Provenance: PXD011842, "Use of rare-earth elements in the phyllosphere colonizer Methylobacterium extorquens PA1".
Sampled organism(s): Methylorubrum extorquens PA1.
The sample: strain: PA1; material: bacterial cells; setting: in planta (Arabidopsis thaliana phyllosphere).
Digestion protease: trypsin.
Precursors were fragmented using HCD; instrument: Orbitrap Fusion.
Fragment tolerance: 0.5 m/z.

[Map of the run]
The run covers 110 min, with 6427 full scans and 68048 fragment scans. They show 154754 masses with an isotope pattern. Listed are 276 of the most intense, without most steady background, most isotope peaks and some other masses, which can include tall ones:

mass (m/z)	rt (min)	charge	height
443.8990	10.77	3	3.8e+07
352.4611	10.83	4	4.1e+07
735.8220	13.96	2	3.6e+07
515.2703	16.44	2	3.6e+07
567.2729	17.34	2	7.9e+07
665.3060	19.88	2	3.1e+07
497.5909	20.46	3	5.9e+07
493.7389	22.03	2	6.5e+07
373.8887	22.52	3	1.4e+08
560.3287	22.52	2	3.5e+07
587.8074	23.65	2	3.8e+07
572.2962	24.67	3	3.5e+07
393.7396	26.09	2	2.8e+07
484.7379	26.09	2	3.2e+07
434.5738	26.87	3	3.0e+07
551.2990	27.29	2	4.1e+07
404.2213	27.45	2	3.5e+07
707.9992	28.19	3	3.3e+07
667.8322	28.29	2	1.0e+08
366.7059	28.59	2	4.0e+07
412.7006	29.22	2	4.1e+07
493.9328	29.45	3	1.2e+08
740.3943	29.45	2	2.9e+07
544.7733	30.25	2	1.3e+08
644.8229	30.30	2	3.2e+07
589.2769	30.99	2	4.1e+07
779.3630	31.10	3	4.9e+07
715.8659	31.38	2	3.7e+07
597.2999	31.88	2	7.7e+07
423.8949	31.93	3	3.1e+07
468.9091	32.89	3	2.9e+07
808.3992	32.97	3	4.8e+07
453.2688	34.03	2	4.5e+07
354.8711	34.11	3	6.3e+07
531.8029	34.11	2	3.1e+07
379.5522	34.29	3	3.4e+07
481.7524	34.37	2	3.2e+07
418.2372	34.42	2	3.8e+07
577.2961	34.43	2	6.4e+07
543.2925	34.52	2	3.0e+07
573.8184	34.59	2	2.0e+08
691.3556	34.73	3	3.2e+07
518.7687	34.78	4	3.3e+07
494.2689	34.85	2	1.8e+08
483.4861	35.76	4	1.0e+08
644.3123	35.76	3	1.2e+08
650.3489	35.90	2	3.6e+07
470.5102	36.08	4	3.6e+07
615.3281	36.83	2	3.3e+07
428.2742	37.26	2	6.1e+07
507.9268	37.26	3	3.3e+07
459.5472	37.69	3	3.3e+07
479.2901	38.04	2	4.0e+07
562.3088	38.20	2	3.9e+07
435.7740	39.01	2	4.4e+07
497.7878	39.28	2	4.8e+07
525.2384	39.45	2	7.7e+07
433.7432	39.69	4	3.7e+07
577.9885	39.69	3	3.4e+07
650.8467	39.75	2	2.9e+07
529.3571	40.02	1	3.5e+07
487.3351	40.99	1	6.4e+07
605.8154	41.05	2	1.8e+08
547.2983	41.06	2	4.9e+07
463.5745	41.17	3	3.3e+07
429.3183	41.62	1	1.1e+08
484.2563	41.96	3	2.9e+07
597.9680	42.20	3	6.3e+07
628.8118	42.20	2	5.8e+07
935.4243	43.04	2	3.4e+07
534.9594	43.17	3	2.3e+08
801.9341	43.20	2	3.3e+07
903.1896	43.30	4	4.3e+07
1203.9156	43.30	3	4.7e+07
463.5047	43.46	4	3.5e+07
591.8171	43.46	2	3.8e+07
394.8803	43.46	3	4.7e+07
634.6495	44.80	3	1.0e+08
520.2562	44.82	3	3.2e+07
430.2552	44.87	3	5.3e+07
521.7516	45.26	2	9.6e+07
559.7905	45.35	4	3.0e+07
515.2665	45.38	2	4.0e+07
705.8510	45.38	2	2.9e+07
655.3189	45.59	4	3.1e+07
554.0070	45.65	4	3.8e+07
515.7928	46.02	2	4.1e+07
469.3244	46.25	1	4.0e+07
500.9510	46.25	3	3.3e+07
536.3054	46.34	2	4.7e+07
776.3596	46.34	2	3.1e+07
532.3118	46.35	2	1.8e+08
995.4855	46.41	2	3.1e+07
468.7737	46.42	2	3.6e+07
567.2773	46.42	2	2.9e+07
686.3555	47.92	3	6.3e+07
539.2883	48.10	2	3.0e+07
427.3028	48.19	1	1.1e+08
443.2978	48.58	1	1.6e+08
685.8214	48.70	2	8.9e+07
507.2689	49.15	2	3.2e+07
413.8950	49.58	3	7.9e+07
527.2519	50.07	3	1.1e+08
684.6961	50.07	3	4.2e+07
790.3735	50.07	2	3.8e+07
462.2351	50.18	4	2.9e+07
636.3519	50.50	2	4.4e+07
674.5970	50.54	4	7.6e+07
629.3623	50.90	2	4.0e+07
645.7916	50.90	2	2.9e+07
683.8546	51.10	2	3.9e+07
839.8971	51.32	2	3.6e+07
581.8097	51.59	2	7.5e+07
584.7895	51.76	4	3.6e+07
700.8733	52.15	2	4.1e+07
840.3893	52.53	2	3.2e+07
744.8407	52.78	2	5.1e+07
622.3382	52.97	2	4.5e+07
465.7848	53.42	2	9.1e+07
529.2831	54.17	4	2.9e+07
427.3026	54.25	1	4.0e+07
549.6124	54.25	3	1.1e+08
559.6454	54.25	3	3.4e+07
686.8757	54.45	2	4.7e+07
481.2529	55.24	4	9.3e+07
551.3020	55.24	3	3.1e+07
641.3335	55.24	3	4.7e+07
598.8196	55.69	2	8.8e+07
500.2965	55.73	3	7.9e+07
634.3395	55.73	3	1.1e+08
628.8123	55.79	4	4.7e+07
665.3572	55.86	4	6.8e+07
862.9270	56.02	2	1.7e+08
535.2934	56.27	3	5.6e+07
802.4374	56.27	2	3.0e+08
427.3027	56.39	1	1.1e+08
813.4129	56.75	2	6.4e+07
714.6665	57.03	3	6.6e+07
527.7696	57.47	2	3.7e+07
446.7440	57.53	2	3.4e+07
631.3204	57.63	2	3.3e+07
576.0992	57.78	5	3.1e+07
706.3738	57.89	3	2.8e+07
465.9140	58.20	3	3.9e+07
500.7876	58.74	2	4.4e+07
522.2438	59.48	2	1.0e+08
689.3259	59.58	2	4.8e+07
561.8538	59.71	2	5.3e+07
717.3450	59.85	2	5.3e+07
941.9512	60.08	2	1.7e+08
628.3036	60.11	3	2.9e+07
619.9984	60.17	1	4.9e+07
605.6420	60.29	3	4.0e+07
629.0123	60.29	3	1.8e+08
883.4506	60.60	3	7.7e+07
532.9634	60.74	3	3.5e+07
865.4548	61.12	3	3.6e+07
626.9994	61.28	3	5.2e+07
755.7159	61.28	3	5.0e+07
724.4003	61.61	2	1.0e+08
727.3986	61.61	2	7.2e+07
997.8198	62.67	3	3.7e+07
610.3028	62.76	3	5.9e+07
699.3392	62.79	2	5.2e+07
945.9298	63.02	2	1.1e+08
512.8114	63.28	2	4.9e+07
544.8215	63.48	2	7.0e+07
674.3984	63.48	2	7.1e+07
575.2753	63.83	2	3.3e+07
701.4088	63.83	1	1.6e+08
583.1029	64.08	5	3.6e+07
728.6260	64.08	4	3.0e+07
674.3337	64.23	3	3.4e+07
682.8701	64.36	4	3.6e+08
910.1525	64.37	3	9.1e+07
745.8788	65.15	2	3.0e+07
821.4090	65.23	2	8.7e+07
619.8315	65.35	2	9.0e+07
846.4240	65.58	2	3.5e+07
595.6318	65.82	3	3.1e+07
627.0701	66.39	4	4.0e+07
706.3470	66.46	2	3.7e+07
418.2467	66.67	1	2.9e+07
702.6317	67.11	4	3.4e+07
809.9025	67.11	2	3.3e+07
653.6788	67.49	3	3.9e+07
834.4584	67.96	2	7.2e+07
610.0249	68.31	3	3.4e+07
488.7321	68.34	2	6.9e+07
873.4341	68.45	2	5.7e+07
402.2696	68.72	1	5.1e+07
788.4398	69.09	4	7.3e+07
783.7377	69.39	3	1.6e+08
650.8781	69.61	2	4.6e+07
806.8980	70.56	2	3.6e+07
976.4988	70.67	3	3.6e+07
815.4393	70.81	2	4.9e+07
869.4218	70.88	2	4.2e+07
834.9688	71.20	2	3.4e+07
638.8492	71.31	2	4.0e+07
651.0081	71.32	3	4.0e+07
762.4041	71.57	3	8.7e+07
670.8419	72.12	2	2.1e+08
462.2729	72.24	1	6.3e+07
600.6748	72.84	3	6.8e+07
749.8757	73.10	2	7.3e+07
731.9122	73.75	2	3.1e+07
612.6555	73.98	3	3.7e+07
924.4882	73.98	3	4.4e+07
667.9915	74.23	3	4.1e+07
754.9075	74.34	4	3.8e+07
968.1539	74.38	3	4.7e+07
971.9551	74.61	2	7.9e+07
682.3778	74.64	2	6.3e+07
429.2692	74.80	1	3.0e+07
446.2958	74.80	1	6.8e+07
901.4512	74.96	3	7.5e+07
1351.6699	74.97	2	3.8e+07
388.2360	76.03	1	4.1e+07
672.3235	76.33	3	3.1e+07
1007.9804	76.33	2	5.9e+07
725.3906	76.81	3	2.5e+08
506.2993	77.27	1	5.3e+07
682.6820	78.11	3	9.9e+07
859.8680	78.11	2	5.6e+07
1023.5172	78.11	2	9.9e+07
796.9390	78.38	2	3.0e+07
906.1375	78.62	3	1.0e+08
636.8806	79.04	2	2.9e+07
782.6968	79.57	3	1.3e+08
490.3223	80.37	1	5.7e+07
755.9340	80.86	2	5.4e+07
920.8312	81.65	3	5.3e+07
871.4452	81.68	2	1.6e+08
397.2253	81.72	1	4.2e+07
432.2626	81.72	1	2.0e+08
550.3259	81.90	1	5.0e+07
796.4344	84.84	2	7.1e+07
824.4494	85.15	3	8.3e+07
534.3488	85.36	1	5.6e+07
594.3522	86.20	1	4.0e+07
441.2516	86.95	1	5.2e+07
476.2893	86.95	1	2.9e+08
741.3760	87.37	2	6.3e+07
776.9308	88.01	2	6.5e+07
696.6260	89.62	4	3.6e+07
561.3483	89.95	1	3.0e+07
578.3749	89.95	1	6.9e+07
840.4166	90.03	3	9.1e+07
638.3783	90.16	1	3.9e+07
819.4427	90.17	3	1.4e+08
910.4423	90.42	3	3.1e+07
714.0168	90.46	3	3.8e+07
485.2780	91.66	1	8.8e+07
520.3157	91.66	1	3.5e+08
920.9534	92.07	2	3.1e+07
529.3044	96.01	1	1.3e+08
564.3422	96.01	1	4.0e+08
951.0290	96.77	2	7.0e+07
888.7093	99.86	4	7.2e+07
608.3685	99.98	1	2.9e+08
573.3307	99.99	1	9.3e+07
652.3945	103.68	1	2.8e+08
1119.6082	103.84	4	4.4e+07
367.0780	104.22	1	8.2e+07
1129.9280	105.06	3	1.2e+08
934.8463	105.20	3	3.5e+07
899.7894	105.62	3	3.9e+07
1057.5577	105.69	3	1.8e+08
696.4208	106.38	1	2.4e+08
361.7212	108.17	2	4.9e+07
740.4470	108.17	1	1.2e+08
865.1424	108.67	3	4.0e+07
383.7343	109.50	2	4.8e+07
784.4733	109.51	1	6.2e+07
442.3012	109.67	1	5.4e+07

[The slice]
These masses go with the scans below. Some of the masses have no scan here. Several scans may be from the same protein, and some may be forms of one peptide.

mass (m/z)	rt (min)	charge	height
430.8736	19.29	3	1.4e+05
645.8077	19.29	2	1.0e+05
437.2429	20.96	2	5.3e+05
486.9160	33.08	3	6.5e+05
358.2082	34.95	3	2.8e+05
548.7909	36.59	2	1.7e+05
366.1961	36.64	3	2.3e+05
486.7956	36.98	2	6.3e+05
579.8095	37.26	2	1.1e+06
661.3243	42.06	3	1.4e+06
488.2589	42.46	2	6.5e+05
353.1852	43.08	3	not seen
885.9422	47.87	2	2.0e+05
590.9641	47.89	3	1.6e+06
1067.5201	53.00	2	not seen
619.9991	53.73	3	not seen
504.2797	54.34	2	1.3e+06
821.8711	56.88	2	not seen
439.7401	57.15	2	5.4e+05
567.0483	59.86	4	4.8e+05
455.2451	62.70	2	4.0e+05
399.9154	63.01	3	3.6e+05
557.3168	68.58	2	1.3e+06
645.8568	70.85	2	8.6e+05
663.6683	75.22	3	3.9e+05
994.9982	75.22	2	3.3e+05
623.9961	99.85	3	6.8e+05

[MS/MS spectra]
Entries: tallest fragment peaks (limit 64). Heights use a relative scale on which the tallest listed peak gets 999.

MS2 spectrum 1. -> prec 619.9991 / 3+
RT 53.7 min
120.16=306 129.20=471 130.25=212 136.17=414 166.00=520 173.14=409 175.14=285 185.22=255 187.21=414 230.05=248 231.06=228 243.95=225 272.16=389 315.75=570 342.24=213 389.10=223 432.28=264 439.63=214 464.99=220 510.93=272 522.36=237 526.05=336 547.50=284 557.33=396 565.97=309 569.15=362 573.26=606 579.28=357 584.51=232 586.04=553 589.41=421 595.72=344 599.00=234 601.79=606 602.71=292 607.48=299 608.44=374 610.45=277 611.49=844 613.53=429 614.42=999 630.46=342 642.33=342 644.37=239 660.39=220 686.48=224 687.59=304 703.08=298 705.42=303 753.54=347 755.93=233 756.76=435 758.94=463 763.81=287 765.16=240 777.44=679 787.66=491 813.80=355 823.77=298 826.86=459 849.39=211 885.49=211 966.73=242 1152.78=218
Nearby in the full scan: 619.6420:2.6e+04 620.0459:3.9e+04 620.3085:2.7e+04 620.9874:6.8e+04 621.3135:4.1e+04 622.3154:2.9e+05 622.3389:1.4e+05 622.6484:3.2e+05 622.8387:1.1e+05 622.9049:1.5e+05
Leading candidate: TLDEGNRILTDALDRR - unlikely
Source protein: Apolipoprotein A1/A4/E (KEC54_25680, A0AAX3WDI4, Methylorubrum extorquens), if the peptide is right
Ion assignments: 175.14 is y1; 187.21 is a2; 315.75 is y5(2+) or b6(2+); 557.33 is b10(2+); 630.46 is y5; 765.16 is y13(2+)

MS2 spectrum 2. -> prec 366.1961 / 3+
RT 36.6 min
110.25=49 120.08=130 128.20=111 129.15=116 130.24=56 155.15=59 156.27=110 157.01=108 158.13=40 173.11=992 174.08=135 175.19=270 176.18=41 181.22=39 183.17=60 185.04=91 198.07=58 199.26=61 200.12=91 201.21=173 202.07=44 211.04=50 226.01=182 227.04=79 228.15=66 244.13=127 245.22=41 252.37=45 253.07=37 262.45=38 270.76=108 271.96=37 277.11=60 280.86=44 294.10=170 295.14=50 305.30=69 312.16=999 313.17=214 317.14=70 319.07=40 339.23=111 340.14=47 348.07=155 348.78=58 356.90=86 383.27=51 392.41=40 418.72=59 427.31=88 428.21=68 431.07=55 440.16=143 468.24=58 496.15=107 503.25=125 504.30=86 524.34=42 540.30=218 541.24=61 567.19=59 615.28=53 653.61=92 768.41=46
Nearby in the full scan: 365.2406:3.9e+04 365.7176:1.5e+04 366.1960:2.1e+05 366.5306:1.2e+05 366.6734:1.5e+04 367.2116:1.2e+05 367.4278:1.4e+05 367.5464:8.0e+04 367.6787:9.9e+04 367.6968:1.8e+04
Leading candidate: TVQDILDHR - confident
Source protein: Apolipoprotein A1/A4/E (KEC54_25680, A0AAX3WDI4, Methylorubrum extorquens)
Ion assignments: 110.25 is imm H; 173.11 is a2; 175.19 is y1; 183.17 is b2-H2O; 201.21 is b2; 270.76 is y4(2+); 312.16 is y2; 427.31 is y3; 540.30 is y4; 541.24 is y4 iso1

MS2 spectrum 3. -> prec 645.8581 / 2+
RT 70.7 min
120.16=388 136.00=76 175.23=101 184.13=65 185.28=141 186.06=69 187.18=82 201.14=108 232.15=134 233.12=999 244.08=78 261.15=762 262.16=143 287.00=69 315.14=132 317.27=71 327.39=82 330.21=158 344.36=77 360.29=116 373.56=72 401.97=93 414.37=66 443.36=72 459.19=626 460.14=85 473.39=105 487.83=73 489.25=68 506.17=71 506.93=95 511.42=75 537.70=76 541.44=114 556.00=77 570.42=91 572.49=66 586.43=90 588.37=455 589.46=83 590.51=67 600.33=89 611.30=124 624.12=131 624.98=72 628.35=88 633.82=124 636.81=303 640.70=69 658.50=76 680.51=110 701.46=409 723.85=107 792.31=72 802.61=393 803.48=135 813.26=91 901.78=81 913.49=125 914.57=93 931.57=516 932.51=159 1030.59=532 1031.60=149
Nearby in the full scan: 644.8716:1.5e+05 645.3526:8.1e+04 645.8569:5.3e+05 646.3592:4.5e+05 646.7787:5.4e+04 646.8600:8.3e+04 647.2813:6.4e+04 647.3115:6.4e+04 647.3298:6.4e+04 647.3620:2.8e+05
Leading candidate: LFVETLEGGIGR - confident
Source protein: Apolipoprotein A1/A4/E (KEC54_25680, A0AAX3WDI4, Methylorubrum extorquens)
Ion assignments: 120.16 is imm F; 175.23 is y1; 232.15 is y2; 233.12 is a2; 261.15 is b2; 360.29 is b3; 401.97 is y8(2+); 459.19 is y5; 460.14 is y5 iso1; 489.25 is b4; 506.93 is y10-H2O(2+); 572.49 is b5-H2O; 588.37 is y6; 589.46 is y6 iso1; 636.81 is precursor-H2O(2+); 701.46 is y7; 802.61 is y8; 803.48 is y8 iso1; 913.49 is y9-H2O; 914.57 is y9-H2O iso1; 931.57 is y9; 932.51 is y9 iso1; 1030.59 is y10; 1031.60 is y10 iso1

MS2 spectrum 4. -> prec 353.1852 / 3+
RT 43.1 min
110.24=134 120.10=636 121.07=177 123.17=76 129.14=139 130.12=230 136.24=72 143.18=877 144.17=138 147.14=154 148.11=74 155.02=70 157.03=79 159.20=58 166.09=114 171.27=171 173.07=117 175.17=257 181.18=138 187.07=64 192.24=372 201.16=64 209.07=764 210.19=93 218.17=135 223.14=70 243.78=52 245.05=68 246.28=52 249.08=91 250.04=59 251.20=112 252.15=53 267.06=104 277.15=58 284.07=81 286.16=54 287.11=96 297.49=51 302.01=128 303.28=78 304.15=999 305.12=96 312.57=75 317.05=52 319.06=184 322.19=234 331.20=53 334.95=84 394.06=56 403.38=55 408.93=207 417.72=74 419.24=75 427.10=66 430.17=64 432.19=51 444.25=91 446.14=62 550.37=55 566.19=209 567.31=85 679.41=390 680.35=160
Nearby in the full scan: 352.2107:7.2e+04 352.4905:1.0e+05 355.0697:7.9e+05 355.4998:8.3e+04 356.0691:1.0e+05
Leading candidate: GLAHLFDER - probable
Source protein: Apolipoprotein A1/A4/E (KEC54_25680, A0AAX3WDI4, Methylorubrum extorquens)
Ion assignments: 110.24 is imm H; 120.10 is imm F; 143.18 is a2; 171.27 is b2; 175.17 is y1; 181.18 is b4-H2O(2+); 286.16 is y2-H2O; 304.15 is y2; 408.93 is y6(2+); 419.24 is y3; 444.25 is y7(2+); 566.19 is y4; 567.31 is y4 iso1; 679.41 is y5; 680.35 is y5 iso1

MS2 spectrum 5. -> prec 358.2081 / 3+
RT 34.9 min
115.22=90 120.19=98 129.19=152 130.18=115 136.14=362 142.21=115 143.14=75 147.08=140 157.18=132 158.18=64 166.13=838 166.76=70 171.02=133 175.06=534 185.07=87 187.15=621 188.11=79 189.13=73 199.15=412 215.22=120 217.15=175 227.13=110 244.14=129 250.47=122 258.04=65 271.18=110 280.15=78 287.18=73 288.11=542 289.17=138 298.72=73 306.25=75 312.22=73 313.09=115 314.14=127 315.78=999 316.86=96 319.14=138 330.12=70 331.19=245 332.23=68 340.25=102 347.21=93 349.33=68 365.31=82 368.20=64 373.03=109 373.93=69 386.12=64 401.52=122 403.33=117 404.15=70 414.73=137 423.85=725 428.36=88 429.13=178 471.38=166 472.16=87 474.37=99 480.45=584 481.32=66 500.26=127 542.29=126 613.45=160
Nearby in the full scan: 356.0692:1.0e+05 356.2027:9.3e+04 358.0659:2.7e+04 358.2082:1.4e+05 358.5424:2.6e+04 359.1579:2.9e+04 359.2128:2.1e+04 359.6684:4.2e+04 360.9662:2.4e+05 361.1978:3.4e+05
Leading candidate: ILTDALDRR - confident
Source protein: Apolipoprotein A1/A4/E (KEC54_25680, A0AAX3WDI4, Methylorubrum extorquens)
Ion assignments: 166.13 is y2(2+); 175.06 is y1; 187.15 is y4(3+); 199.15 is a2; 227.13 is b2; 280.15 is y4(2+); 314.14 is b6(2+) or y2-NH3; 315.78 is y5(2+); 331.19 is y2; 423.85 is y7(2+); 480.45 is y8(2+)

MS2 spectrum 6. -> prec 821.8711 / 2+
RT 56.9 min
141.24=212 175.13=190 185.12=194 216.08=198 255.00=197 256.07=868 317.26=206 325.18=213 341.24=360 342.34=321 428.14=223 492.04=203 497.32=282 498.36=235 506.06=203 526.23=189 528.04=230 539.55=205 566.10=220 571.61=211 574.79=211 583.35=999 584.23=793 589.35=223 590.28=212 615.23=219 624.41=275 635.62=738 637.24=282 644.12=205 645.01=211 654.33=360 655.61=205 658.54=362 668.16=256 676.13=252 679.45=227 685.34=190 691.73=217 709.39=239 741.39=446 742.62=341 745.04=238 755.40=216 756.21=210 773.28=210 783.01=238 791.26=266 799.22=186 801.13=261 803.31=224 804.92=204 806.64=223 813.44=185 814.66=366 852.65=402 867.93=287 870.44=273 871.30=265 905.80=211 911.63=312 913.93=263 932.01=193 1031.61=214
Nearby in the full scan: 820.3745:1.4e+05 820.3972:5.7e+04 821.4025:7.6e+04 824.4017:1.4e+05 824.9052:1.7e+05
Leading candidate: AALIDSAMESAPGSADH - probable
Source protein: Uncharacterized protein (TK0001_3474, A0A1P8QUB4, Methylorubrum extorquens)
Ion assignments: 256.07 is b3; 583.35 is y6; 624.41 is b7-H2O; 654.33 is y7; 741.39 is y8; 755.40 is b8-H2O; 870.44 is y9

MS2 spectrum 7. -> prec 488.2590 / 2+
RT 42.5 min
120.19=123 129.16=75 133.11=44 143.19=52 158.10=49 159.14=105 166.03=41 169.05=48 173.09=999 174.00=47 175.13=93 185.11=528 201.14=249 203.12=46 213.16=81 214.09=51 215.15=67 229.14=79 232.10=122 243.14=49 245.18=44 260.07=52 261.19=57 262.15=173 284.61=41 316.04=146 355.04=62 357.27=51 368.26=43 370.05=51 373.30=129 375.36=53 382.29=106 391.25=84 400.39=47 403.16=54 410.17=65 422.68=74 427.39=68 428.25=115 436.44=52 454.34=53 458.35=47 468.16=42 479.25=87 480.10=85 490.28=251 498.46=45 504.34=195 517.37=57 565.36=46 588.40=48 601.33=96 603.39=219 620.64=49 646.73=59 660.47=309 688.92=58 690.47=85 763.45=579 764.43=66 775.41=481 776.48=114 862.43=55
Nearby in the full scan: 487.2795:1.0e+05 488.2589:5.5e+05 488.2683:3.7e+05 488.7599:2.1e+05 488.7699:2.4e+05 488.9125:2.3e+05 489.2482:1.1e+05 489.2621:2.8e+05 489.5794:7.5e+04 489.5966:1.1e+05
Leading candidate: SLDGLVESR - confident
Source protein: Apolipoprotein A1/A4/E (KEC54_25680, A0AAX3WDI4, Methylorubrum extorquens)
Ion assignments: 158.10 is y1-NH3; 173.09 is a2; 175.13 is y1; 201.14 is b2; 245.18 is y2-NH3; 262.15 is y2; 316.04 is b3; 373.30 is b4 or y3-H2O; 391.25 is y3; 468.16 is b5-H2O; 479.25 is precursor-H2O(2+); 490.28 is y4; 603.39 is y5; 660.47 is y6; 775.41 is y7; 776.48 is y7 iso1

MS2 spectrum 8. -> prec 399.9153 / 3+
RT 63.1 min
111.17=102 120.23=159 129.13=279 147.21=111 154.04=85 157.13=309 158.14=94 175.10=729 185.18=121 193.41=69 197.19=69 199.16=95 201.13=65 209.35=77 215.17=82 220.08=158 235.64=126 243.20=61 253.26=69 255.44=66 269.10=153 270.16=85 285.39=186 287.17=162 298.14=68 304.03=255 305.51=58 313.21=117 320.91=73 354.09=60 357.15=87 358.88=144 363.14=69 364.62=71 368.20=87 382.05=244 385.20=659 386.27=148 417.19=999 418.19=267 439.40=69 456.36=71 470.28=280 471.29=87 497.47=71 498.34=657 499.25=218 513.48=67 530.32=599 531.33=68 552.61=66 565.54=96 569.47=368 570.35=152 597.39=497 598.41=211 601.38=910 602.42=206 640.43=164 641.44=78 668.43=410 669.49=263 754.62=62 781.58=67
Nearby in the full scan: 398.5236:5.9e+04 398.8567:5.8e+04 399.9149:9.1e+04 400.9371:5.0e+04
Leading candidate: IRDLVALLER - confident
Source protein: Apolipoprotein A1/A4/E (KEC54_25680, A0AAX3WDI4, Methylorubrum extorquens)
Ion assignments: 157.13 is y1-H2O; 175.10 is y1; 253.26 is b2-NH3; 287.17 is y2-NH3; 304.03 is y2; 357.15 is a3; 368.20 is b3-NH3; 385.20 is b3; 386.27 is b3 iso1; 417.19 is y3; 418.19 is y3 iso1; 470.28 is a4; 498.34 is b4; 499.25 is b4 iso1; 530.32 is y4; 531.33 is y4 iso1; 597.39 is b5; 598.41 is b5 iso1; 601.38 is y5; 602.42 is y5 iso1; 668.43 is b6; 781.58 is b7

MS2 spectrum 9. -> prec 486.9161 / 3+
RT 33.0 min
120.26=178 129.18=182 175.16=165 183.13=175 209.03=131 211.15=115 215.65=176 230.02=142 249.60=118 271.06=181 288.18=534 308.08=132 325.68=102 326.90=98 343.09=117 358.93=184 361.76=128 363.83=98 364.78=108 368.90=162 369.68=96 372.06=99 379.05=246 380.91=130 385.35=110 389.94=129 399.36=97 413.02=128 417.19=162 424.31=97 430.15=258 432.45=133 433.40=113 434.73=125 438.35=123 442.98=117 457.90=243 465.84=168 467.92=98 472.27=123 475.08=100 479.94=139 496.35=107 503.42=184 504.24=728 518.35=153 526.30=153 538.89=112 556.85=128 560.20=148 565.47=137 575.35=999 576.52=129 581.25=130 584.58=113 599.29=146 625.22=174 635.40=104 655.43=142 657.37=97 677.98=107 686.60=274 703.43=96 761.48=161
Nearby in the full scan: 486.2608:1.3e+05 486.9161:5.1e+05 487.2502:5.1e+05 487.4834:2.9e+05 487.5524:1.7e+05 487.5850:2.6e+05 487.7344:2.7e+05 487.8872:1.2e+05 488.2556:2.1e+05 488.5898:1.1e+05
Leading candidate: LGHAFETQASEIR - confident
Source protein: Apolipoprotein A1/A4/E (KEC54_25680, A0AAX3WDI4, Methylorubrum extorquens)
Ion assignments: 175.16 is y1; 288.18 is y2; 308.08 is b3; 417.19 is y3; 442.98 is b8(2+); 504.24 is y4; 526.30 is b5; 575.35 is y5; 703.43 is y6

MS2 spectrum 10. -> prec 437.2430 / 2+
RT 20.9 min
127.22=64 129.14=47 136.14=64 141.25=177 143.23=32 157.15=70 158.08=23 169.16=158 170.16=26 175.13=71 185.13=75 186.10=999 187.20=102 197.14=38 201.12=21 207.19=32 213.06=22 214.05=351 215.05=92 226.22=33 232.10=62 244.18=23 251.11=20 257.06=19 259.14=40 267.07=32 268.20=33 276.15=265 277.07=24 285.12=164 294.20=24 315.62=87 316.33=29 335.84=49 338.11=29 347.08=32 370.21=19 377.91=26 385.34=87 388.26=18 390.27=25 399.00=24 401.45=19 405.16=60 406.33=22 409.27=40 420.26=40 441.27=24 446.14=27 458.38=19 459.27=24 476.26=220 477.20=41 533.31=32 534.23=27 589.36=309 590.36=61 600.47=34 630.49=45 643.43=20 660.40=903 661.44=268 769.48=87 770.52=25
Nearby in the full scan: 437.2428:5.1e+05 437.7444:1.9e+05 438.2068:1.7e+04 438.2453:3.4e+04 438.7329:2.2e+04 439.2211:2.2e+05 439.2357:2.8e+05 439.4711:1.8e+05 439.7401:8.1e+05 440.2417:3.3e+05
Leading candidate: NVALAETR - confident
Source protein: 4-hydroxy-tetrahydrodipicolinate reductase (dapB, A0A1S1P516, Methylorubrum extorquens)
Ion assignments: 157.15 is y1-H2O; 175.13 is y1; 186.10 is a2; 197.14 is b2-NH3; 214.05 is b2; 259.14 is y2-NH3; 267.07 is b3-H2O; 268.20 is b3-NH3; 276.15 is y2; 285.12 is b3; 405.16 is y3; 406.33 is y3 iso1; 441.27 is a5; 459.27 is y4-NH3; 476.26 is y4; 477.20 is y4 iso1; 589.36 is y5; 590.36 is y5 iso1; 643.43 is y6-NH3; 660.40 is y6; 661.44 is y6 iso1

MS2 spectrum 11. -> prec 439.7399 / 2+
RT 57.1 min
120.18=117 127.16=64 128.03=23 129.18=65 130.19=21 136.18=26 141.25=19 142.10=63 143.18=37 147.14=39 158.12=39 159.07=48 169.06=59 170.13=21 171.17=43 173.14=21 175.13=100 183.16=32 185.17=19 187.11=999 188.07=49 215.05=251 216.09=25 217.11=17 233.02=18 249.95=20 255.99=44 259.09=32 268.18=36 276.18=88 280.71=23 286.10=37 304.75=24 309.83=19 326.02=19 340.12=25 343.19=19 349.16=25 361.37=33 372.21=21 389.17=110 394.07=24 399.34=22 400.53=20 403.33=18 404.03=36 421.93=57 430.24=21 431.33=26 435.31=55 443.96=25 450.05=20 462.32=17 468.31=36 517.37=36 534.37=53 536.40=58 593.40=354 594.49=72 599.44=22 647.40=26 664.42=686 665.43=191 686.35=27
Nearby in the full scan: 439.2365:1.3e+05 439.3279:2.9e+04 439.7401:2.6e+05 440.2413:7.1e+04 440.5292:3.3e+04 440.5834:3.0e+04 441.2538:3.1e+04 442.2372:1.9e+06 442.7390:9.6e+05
Leading candidate: DVAGFLTR - confident
Source protein: Apolipoprotein A1/A4/E (KEC54_25680, A0AAX3WDI4, Methylorubrum extorquens)
Ion assignments: 120.18 is imm F; 158.12 is y1-NH3; 175.13 is y1; 187.11 is a2; 215.05 is b2; 268.18 is b3-H2O; 276.18 is y2; 286.10 is b3; 343.19 is b4; 372.21 is y3-NH3; 389.17 is y3; 536.40 is y4; 593.40 is y5; 594.49 is y5 iso1; 647.40 is y6-NH3; 664.42 is y6; 665.43 is y6 iso1; 686.35 is b7-H2O

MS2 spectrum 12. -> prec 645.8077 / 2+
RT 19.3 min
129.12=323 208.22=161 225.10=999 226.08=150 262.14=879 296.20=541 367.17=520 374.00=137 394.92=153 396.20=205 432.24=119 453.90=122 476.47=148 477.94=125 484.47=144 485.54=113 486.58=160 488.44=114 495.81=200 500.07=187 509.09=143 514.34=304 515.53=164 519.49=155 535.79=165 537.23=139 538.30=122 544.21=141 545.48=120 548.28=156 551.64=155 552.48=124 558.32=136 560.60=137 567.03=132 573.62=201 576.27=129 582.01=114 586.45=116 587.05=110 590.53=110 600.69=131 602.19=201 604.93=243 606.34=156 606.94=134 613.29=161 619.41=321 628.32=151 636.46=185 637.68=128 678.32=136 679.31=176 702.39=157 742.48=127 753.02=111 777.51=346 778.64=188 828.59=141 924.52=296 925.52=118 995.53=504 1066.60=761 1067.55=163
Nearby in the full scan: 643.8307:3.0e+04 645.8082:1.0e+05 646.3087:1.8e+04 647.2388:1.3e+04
Leading candidate: SHAAFVETADSR - confident
Source protein: Apolipoprotein A1/A4/E (KEC54_25680, A0AAX3WDI4, Methylorubrum extorquens)
Ion assignments: 225.10 is b2; 262.14 is y2; 296.20 is b3; 367.17 is b4; 514.34 is b5; 613.29 is b6; 678.32 is y6; 742.48 is b7; 777.51 is y7; 778.64 is y7 iso1; 924.52 is y8; 925.52 is y8 iso1; 995.53 is y9; 1066.60 is y10; 1067.55 is y10 iso1

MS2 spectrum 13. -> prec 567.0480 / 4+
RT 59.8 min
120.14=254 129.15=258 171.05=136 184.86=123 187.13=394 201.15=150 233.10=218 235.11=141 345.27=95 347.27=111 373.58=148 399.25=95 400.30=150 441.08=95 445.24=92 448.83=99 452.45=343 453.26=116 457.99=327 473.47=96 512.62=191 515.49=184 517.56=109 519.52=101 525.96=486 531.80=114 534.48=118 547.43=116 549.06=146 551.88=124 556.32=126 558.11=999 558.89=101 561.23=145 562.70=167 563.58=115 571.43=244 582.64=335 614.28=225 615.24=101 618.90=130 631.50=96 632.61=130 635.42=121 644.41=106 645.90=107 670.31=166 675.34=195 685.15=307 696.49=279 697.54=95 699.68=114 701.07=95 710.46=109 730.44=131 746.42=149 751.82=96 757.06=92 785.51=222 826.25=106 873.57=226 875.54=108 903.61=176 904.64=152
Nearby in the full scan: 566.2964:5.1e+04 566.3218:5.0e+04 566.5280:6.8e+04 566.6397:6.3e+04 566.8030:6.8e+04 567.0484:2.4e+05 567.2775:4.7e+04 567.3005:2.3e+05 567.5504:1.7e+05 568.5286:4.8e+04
Leading candidate: RDQFQAEGAVLFPIHHMIR - confident
Source protein: Cell envelope integrity EipB family protein (KEC54_26970, A0AAX3WHH1, Methylorubrum extorquens)
Ion assignments: 120.14 is imm F; 129.15 is a1; 400.30 is b3; 452.45 is y7(2+); 525.96 is y8(2+); 547.43 is b4; 551.88 is b10(2+); 556.32 is y4; 582.64 is y9(2+); 675.34 is b5; 730.44 is b13(2+); 746.42 is b6; 875.54 is b7; 903.61 is y7

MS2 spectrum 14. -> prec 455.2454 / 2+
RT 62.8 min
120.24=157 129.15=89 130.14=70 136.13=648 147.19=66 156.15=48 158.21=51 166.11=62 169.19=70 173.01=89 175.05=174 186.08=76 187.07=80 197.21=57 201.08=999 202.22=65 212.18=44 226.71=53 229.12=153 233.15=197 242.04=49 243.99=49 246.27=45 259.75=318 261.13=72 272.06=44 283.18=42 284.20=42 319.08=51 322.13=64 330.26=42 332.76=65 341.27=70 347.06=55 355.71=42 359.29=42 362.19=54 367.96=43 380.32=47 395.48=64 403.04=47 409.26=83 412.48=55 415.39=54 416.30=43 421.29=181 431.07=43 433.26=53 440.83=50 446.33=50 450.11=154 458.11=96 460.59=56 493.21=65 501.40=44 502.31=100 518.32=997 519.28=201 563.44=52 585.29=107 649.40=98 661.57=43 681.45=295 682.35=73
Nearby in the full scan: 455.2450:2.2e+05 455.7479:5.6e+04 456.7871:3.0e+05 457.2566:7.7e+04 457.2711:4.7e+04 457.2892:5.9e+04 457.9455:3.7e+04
Leading candidate: DIYPVFR - probable
Source protein: UPF0229 protein TK0001_3869 (TK0001_3869, A0A2N9ASX9, Methylorubrum extorquens)
Ion assignments: 120.24 is imm F; 136.13 is imm Y; 175.05 is y1; 201.08 is a2; 229.12 is b2; 259.75 is y4(2+); 322.13 is y2; 421.29 is y3; 518.32 is y4; 519.28 is y4 iso1; 681.45 is y5; 682.35 is y5 iso1

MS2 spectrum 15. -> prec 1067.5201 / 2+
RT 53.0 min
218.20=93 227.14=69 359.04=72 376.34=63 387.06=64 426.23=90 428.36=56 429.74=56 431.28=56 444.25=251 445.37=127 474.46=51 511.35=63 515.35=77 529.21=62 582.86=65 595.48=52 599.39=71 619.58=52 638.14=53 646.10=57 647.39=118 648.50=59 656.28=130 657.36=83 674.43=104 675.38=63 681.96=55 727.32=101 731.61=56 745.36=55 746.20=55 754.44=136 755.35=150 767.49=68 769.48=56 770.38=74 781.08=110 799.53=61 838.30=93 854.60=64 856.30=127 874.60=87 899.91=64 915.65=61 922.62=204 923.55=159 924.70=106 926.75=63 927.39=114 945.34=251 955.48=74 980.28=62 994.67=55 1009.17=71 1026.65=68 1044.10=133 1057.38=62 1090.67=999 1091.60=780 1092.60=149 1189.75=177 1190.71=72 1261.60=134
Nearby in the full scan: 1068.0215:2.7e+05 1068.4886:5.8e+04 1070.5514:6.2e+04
Leading candidate: ASLDDDGAEAVPAPAPAAAPEAK - confident
Source protein: Apolipoprotein A1/A4/E (KEC54_25680, A0AAX3WDI4, Methylorubrum extorquens)
Ion assignments: 218.20 is y2; 387.06 is b4; 426.23 is y4-H2O; 444.25 is y4; 515.35 is y5; 595.48 is y13(2+); 599.39 is b6-H2O; 656.28 is b7-H2O; 674.43 is b7; 727.32 is b8-H2O; 745.36 is b8; 754.44 is y8; 856.30 is b9-H2O; 874.60 is b9 or y19(2+); 922.62 is y10; 927.39 is b10-H2O; 945.34 is b10; 1090.67 is y12; 1091.60 is y12 iso1; 1189.75 is y13; 1190.71 is y13 iso1

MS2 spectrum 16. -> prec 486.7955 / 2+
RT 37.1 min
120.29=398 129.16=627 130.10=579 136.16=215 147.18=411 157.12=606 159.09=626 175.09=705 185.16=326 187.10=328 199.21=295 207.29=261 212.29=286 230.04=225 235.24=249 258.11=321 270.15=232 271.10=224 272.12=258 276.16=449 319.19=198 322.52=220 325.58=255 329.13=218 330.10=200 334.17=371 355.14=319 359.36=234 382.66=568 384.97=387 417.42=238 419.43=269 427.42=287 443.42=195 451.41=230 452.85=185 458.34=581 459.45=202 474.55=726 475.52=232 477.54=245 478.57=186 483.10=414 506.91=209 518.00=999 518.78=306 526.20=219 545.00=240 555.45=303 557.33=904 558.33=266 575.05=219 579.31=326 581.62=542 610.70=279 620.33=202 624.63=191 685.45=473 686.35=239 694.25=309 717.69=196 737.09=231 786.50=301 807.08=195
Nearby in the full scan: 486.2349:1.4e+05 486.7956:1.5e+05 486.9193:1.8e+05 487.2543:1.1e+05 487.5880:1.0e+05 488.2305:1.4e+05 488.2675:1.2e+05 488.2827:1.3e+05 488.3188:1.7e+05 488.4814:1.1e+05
Leading candidate: VSTQVVALR - confident
Source protein: Apolipoprotein A1/A4/E (KEC54_25680, A0AAX3WDI4, Methylorubrum extorquens)
Ion assignments: 157.12 is y1-H2O; 159.09 is a2; 175.09 is y1; 187.10 is b2; 270.15 is b3-H2O or y2-H2O; 359.36 is y3; 458.34 is y4; 459.45 is y4 iso1; 557.33 is y5; 558.33 is y5 iso1; 685.45 is y6; 686.35 is y6 iso1; 786.50 is y7

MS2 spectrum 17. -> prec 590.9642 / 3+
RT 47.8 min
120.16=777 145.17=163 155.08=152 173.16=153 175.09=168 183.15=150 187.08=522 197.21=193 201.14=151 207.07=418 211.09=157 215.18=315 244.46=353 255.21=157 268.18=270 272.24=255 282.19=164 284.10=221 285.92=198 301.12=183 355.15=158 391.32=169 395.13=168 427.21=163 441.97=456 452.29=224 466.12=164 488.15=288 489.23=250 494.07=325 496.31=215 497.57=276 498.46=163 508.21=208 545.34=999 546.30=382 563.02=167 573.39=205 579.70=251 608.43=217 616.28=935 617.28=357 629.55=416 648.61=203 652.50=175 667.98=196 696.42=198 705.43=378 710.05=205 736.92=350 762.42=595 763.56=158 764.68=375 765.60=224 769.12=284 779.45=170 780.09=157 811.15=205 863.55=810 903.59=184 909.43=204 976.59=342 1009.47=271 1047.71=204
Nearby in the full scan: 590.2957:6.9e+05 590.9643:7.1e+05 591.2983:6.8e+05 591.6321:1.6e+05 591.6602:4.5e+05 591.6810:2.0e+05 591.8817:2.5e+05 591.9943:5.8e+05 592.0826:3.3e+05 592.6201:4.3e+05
Leading candidate: GGSVVGDHSVIFAGPSER - probable
Source protein: 4-hydroxy-tetrahydrodipicolinate reductase (dapB, A0A1S1P516, Methylorubrum extorquens)
Ion assignments: 120.16 is imm F; 175.09 is y1; 301.12 is b4; 355.15 is b8(2+); 391.32 is y3; 488.15 is y4; 545.34 is y5; 546.30 is y5 iso1; 616.28 is y6; 617.28 is y6 iso1

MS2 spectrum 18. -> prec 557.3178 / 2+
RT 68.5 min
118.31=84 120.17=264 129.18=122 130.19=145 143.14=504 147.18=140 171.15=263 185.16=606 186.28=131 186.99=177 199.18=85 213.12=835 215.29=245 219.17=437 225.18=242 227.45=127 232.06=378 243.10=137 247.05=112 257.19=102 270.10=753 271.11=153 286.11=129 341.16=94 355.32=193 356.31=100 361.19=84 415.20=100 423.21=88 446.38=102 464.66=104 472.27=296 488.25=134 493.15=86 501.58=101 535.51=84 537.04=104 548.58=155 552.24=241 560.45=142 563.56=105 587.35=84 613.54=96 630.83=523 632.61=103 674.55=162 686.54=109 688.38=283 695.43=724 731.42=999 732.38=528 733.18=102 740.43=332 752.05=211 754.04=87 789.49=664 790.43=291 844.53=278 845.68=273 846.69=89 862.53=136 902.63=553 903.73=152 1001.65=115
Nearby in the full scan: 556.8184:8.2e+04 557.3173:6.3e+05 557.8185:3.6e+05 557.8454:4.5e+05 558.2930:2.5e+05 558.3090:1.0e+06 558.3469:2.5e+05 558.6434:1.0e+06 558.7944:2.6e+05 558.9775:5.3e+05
Leading candidate: LGVLGDIVDGR - confident
Source protein: Apolipoprotein A1/A4/E (KEC54_25680, A0AAX3WDI4, Methylorubrum extorquens)
Ion assignments: 143.14 is a2; 171.15 is b2; 232.06 is y2; 270.10 is b3; 355.32 is a4; 446.38 is y4; 472.27 is y9(2+); 548.58 is precursor-H2O(2+); 731.42 is y7; 732.38 is y7 iso1; 844.53 is y8

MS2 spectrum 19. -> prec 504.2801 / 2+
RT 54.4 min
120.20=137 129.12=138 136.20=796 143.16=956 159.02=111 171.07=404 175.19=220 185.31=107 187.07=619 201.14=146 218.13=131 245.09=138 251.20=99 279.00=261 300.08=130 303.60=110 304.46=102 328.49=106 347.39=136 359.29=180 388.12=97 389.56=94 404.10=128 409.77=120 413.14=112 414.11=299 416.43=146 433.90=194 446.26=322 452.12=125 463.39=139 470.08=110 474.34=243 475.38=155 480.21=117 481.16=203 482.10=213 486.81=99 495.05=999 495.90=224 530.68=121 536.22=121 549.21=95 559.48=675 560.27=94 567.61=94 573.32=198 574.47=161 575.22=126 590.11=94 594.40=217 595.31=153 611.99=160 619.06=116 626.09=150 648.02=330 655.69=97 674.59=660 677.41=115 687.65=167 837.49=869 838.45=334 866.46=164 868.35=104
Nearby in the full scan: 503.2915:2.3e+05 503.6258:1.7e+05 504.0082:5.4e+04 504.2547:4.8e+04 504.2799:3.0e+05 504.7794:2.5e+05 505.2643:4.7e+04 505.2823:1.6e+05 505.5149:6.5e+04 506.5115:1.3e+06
Leading candidate: AVYDLSLAR - confident
Source protein: Cell envelope integrity EipB family protein (KEC54_26970, A0AAX3WHH1, Methylorubrum extorquens)
Ion assignments: 136.20 is imm Y; 143.16 is a2; 171.07 is b2; 175.19 is y1; 359.29 is y3; 446.26 is y4; 495.05 is precursor-H2O(2+); 559.48 is y5; 674.59 is y6; 837.49 is y7; 838.45 is y7 iso1

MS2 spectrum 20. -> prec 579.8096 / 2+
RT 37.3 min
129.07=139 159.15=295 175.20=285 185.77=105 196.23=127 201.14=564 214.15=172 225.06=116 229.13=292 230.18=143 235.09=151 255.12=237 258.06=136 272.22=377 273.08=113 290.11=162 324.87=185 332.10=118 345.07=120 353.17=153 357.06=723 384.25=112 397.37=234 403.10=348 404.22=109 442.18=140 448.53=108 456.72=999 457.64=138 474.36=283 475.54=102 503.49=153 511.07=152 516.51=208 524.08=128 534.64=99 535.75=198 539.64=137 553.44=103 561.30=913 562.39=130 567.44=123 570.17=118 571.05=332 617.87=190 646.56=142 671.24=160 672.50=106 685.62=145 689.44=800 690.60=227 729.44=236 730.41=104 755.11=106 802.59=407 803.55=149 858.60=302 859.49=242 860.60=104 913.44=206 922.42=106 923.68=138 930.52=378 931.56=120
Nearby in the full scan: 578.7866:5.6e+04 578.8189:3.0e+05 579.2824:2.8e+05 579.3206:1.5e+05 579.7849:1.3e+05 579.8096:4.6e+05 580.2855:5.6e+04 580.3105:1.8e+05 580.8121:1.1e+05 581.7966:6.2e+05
Leading candidate: VEQIQSALDR - confident
Source protein: Apolipoprotein A1/A4/E (KEC54_25680, A0AAX3WDI4, Methylorubrum extorquens)
Ion assignments: 175.20 is y1; 201.14 is a2; 229.13 is b2; 290.11 is y2; 357.06 is b3; 403.10 is y3; 404.22 is y3 iso1; 474.36 is y4; 475.54 is y4 iso1; 561.30 is y5; 562.39 is y5 iso1; 571.05 is precursor-H2O(2+); 689.44 is y6; 690.60 is y6 iso1; 802.59 is y7; 803.55 is y7 iso1; 930.52 is y8; 931.56 is y8 iso1

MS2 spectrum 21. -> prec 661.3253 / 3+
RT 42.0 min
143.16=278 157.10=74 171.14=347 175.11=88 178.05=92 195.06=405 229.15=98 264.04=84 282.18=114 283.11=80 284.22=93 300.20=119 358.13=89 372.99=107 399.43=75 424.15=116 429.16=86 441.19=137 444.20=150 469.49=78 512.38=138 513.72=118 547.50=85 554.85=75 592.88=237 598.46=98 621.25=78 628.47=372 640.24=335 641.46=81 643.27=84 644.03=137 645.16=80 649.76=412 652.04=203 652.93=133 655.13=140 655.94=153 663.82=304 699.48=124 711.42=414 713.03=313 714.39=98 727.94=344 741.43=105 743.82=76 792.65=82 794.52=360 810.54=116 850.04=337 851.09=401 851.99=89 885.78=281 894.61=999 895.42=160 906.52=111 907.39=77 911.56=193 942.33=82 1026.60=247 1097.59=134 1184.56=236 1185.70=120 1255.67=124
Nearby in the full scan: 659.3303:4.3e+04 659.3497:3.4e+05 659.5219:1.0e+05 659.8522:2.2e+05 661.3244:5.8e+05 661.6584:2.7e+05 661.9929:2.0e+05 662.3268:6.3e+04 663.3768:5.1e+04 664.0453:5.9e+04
Leading candidate: VALDEGAAASADTVAQAHER - confident
Source protein: Apolipoprotein A1/A4/E (KEC54_25680, A0AAX3WDI4, Methylorubrum extorquens)
Ion assignments: 143.16 is a2; 157.10 is y1-H2O; 171.14 is b2; 175.11 is y1; 284.22 is b3; 399.43 is b4; 441.19 is y3; 512.38 is y4; 592.88 is y11(2+); 628.47 is y12(2+) or y19(3+); 640.24 is y5; 663.82 is y13(2+); 699.48 is y14(2+) or a8; 711.42 is y6; 727.94 is y15(2+); 792.65 is y16(2+); 810.54 is y7; 850.04 is y17(2+); 906.52 is y18(2+); 911.56 is y8; 942.33 is y19(2+); 1026.60 is y9; 1097.59 is y10; 1184.56 is y11; 1185.70 is y11 iso1; 1255.67 is y12

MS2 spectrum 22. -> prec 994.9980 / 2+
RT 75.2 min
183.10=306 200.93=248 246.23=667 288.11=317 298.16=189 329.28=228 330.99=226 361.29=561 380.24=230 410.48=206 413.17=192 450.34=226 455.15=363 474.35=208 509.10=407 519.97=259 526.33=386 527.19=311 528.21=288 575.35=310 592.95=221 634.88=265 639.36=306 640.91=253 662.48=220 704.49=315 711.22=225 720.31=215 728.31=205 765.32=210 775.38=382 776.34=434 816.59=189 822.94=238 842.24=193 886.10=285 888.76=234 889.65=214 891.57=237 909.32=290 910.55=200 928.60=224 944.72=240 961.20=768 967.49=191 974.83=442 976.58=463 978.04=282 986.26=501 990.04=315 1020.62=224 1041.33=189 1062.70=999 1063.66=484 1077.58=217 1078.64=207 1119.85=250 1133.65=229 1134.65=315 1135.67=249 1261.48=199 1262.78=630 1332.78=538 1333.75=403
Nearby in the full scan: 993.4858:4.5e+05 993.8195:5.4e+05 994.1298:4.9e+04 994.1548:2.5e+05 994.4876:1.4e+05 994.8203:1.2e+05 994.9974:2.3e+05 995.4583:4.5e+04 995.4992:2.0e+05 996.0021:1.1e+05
Leading candidate: EASQGALAQASSLAETLDAR - confident
Source protein: Apolipoprotein A1/A4/E (KEC54_25680, A0AAX3WDI4, Methylorubrum extorquens)
Ion assignments: 183.10 is b2-H2O; 200.93 is b2; 246.23 is y2; 288.11 is b3; 361.29 is y3; 455.15 is b5-H2O; 474.35 is y4; 526.33 is b6-H2O; 575.35 is y5; 639.36 is b7-H2O; 704.49 is y6; 711.22 is b8-NH3; 728.31 is b8; 775.38 is y7; 888.76 is y8; 986.26 is precursor-H2O(2+); 1062.70 is y10; 1063.66 is y10 iso1; 1133.65 is y11; 1261.48 is y12; 1332.78 is y13; 1333.75 is y13 iso1

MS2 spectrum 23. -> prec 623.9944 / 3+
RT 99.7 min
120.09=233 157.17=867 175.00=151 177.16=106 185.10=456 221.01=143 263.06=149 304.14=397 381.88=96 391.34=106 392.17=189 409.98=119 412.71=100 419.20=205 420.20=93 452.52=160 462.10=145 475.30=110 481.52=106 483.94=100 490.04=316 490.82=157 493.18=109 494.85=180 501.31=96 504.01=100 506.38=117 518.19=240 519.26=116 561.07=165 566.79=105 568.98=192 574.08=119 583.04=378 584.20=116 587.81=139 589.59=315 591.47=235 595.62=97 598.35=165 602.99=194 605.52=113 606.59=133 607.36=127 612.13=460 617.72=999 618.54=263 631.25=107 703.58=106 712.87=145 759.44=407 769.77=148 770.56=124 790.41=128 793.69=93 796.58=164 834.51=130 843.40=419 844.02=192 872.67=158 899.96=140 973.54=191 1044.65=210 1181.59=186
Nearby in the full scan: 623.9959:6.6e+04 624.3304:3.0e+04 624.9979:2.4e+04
Leading candidate: ALFDEIHATLGALVDER - confident
Source protein: Apolipoprotein A1/A4/E (KEC54_25680, A0AAX3WDI4, Methylorubrum extorquens)
Ion assignments: 120.09 is imm F; 157.17 is a2; 175.00 is y1; 185.10 is b2; 304.14 is y2; 419.20 is y3; 518.19 is y4; 591.47 is y11(2+); 631.25 is y5; 712.87 is y13(2+); 759.44 is y7; 769.77 is y14(2+); 843.40 is y15(2+); 899.96 is y16(2+); 973.54 is y9; 1044.65 is y10; 1181.59 is y11

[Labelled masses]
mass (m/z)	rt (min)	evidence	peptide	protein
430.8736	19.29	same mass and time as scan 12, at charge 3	SHAAFVETADSR	Apolipoprotein A1/A4/E (A0AAX3WDI4)
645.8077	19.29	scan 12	SHAAFVETADSR	Apolipoprotein A1/A4/E (A0AAX3WDI4)
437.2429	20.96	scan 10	NVALAETR	dapB
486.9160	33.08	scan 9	LGHAFETQASEIR	Apolipoprotein A1/A4/E (A0AAX3WDI4)
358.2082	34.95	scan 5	ILTDALDRR	Apolipoprotein A1/A4/E (A0AAX3WDI4)
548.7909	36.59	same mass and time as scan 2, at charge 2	TVQDILDHR	Apolipoprotein A1/A4/E (A0AAX3WDI4)
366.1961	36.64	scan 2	TVQDILDHR	Apolipoprotein A1/A4/E (A0AAX3WDI4)
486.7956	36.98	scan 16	VSTQVVALR	Apolipoprotein A1/A4/E (A0AAX3WDI4)
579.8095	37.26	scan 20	VEQIQSALDR	Apolipoprotein A1/A4/E (A0AAX3WDI4)
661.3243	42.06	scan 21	VALDEGAAASADTVAQAHER	Apolipoprotein A1/A4/E (A0AAX3WDI4)
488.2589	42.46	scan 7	SLDGLVESR	Apolipoprotein A1/A4/E (A0AAX3WDI4)
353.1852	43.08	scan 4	GLAHLFDER	Apolipoprotein A1/A4/E (A0AAX3WDI4)
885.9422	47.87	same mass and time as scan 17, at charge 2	GGSVVGDHSVIFAGPSER	dapB
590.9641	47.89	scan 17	GGSVVGDHSVIFAGPSER	dapB
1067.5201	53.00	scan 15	ASLDDDGAEAVPAPAPAAAPEAK	Apolipoprotein A1/A4/E (A0AAX3WDI4)
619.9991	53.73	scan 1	TLDEGNRILTDALDRR (only a guess)	Apolipoprotein A1/A4/E (A0AAX3WDI4), if the peptide is right
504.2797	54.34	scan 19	AVYDLSLAR	Cell envelope integrity EipB family protein (A0AAX3WHH1)
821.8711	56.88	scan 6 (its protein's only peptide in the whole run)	AALIDSAMESAPGSADH	Uncharacterized protein (A0A1P8QUB4) (rests on one peptide)
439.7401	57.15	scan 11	DVAGFLTR	Apolipoprotein A1/A4/E (A0AAX3WDI4)
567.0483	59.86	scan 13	RDQFQAEGAVLFPIHHMIR	Cell envelope integrity EipB family protein (A0AAX3WHH1)
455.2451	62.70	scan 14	DIYPVFR	UPF0229 protein TK0001_3869 (A0A2N9ASX9)
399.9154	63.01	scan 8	IRDLVALLER	Apolipoprotein A1/A4/E (A0AAX3WDI4)
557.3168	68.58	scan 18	LGVLGDIVDGR	Apolipoprotein A1/A4/E (A0AAX3WDI4)
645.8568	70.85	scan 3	LFVETLEGGIGR	Apolipoprotein A1/A4/E (A0AAX3WDI4)
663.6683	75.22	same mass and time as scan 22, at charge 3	EASQGALAQASSLAETLDAR	Apolipoprotein A1/A4/E (A0AAX3WDI4)
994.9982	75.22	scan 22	EASQGALAQASSLAETLDAR	Apolipoprotein A1/A4/E (A0AAX3WDI4)
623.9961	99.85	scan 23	ALFDEIHATLGALVDER	Apolipoprotein A1/A4/E (A0AAX3WDI4)

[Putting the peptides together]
- Scans 2, 3, 4, 5, 7, 8, 9, 11, 12, 15, 16, 18, 20, 21, 22 and 23: 16 peptides of Apolipoprotein A1/A4/E (KEC54_25680, A0AAX3WDI4, Methylorubrum extorquens). These scans cover residues 1074-1085, 1219-1227, 1327-1336, 1440-1452, 1692-1700, 1736-1747, 1758-1777, 1794-1810, 1835-1843, 2255-2274, 2278-2285, 2315-2324, 2336-2364 and 2661-2683 of its 2801 residues. Scan 1 may belong here too.
- Scans 10 and 17: 2 peptides of 4-hydroxy-tetrahydrodipicolinate reductase (dapB, A0A1S1P516, Methylorubrum extorquens). These scans cover residues 178-185 and 208-225 of its 267 residues.
- Scans 13 and 19: 2 peptides of Cell envelope integrity EipB family protein (KEC54_26970, A0AAX3WHH1, Methylorubrum extorquens). These scans cover residues 41-49 and 145-163 of its 288 residues.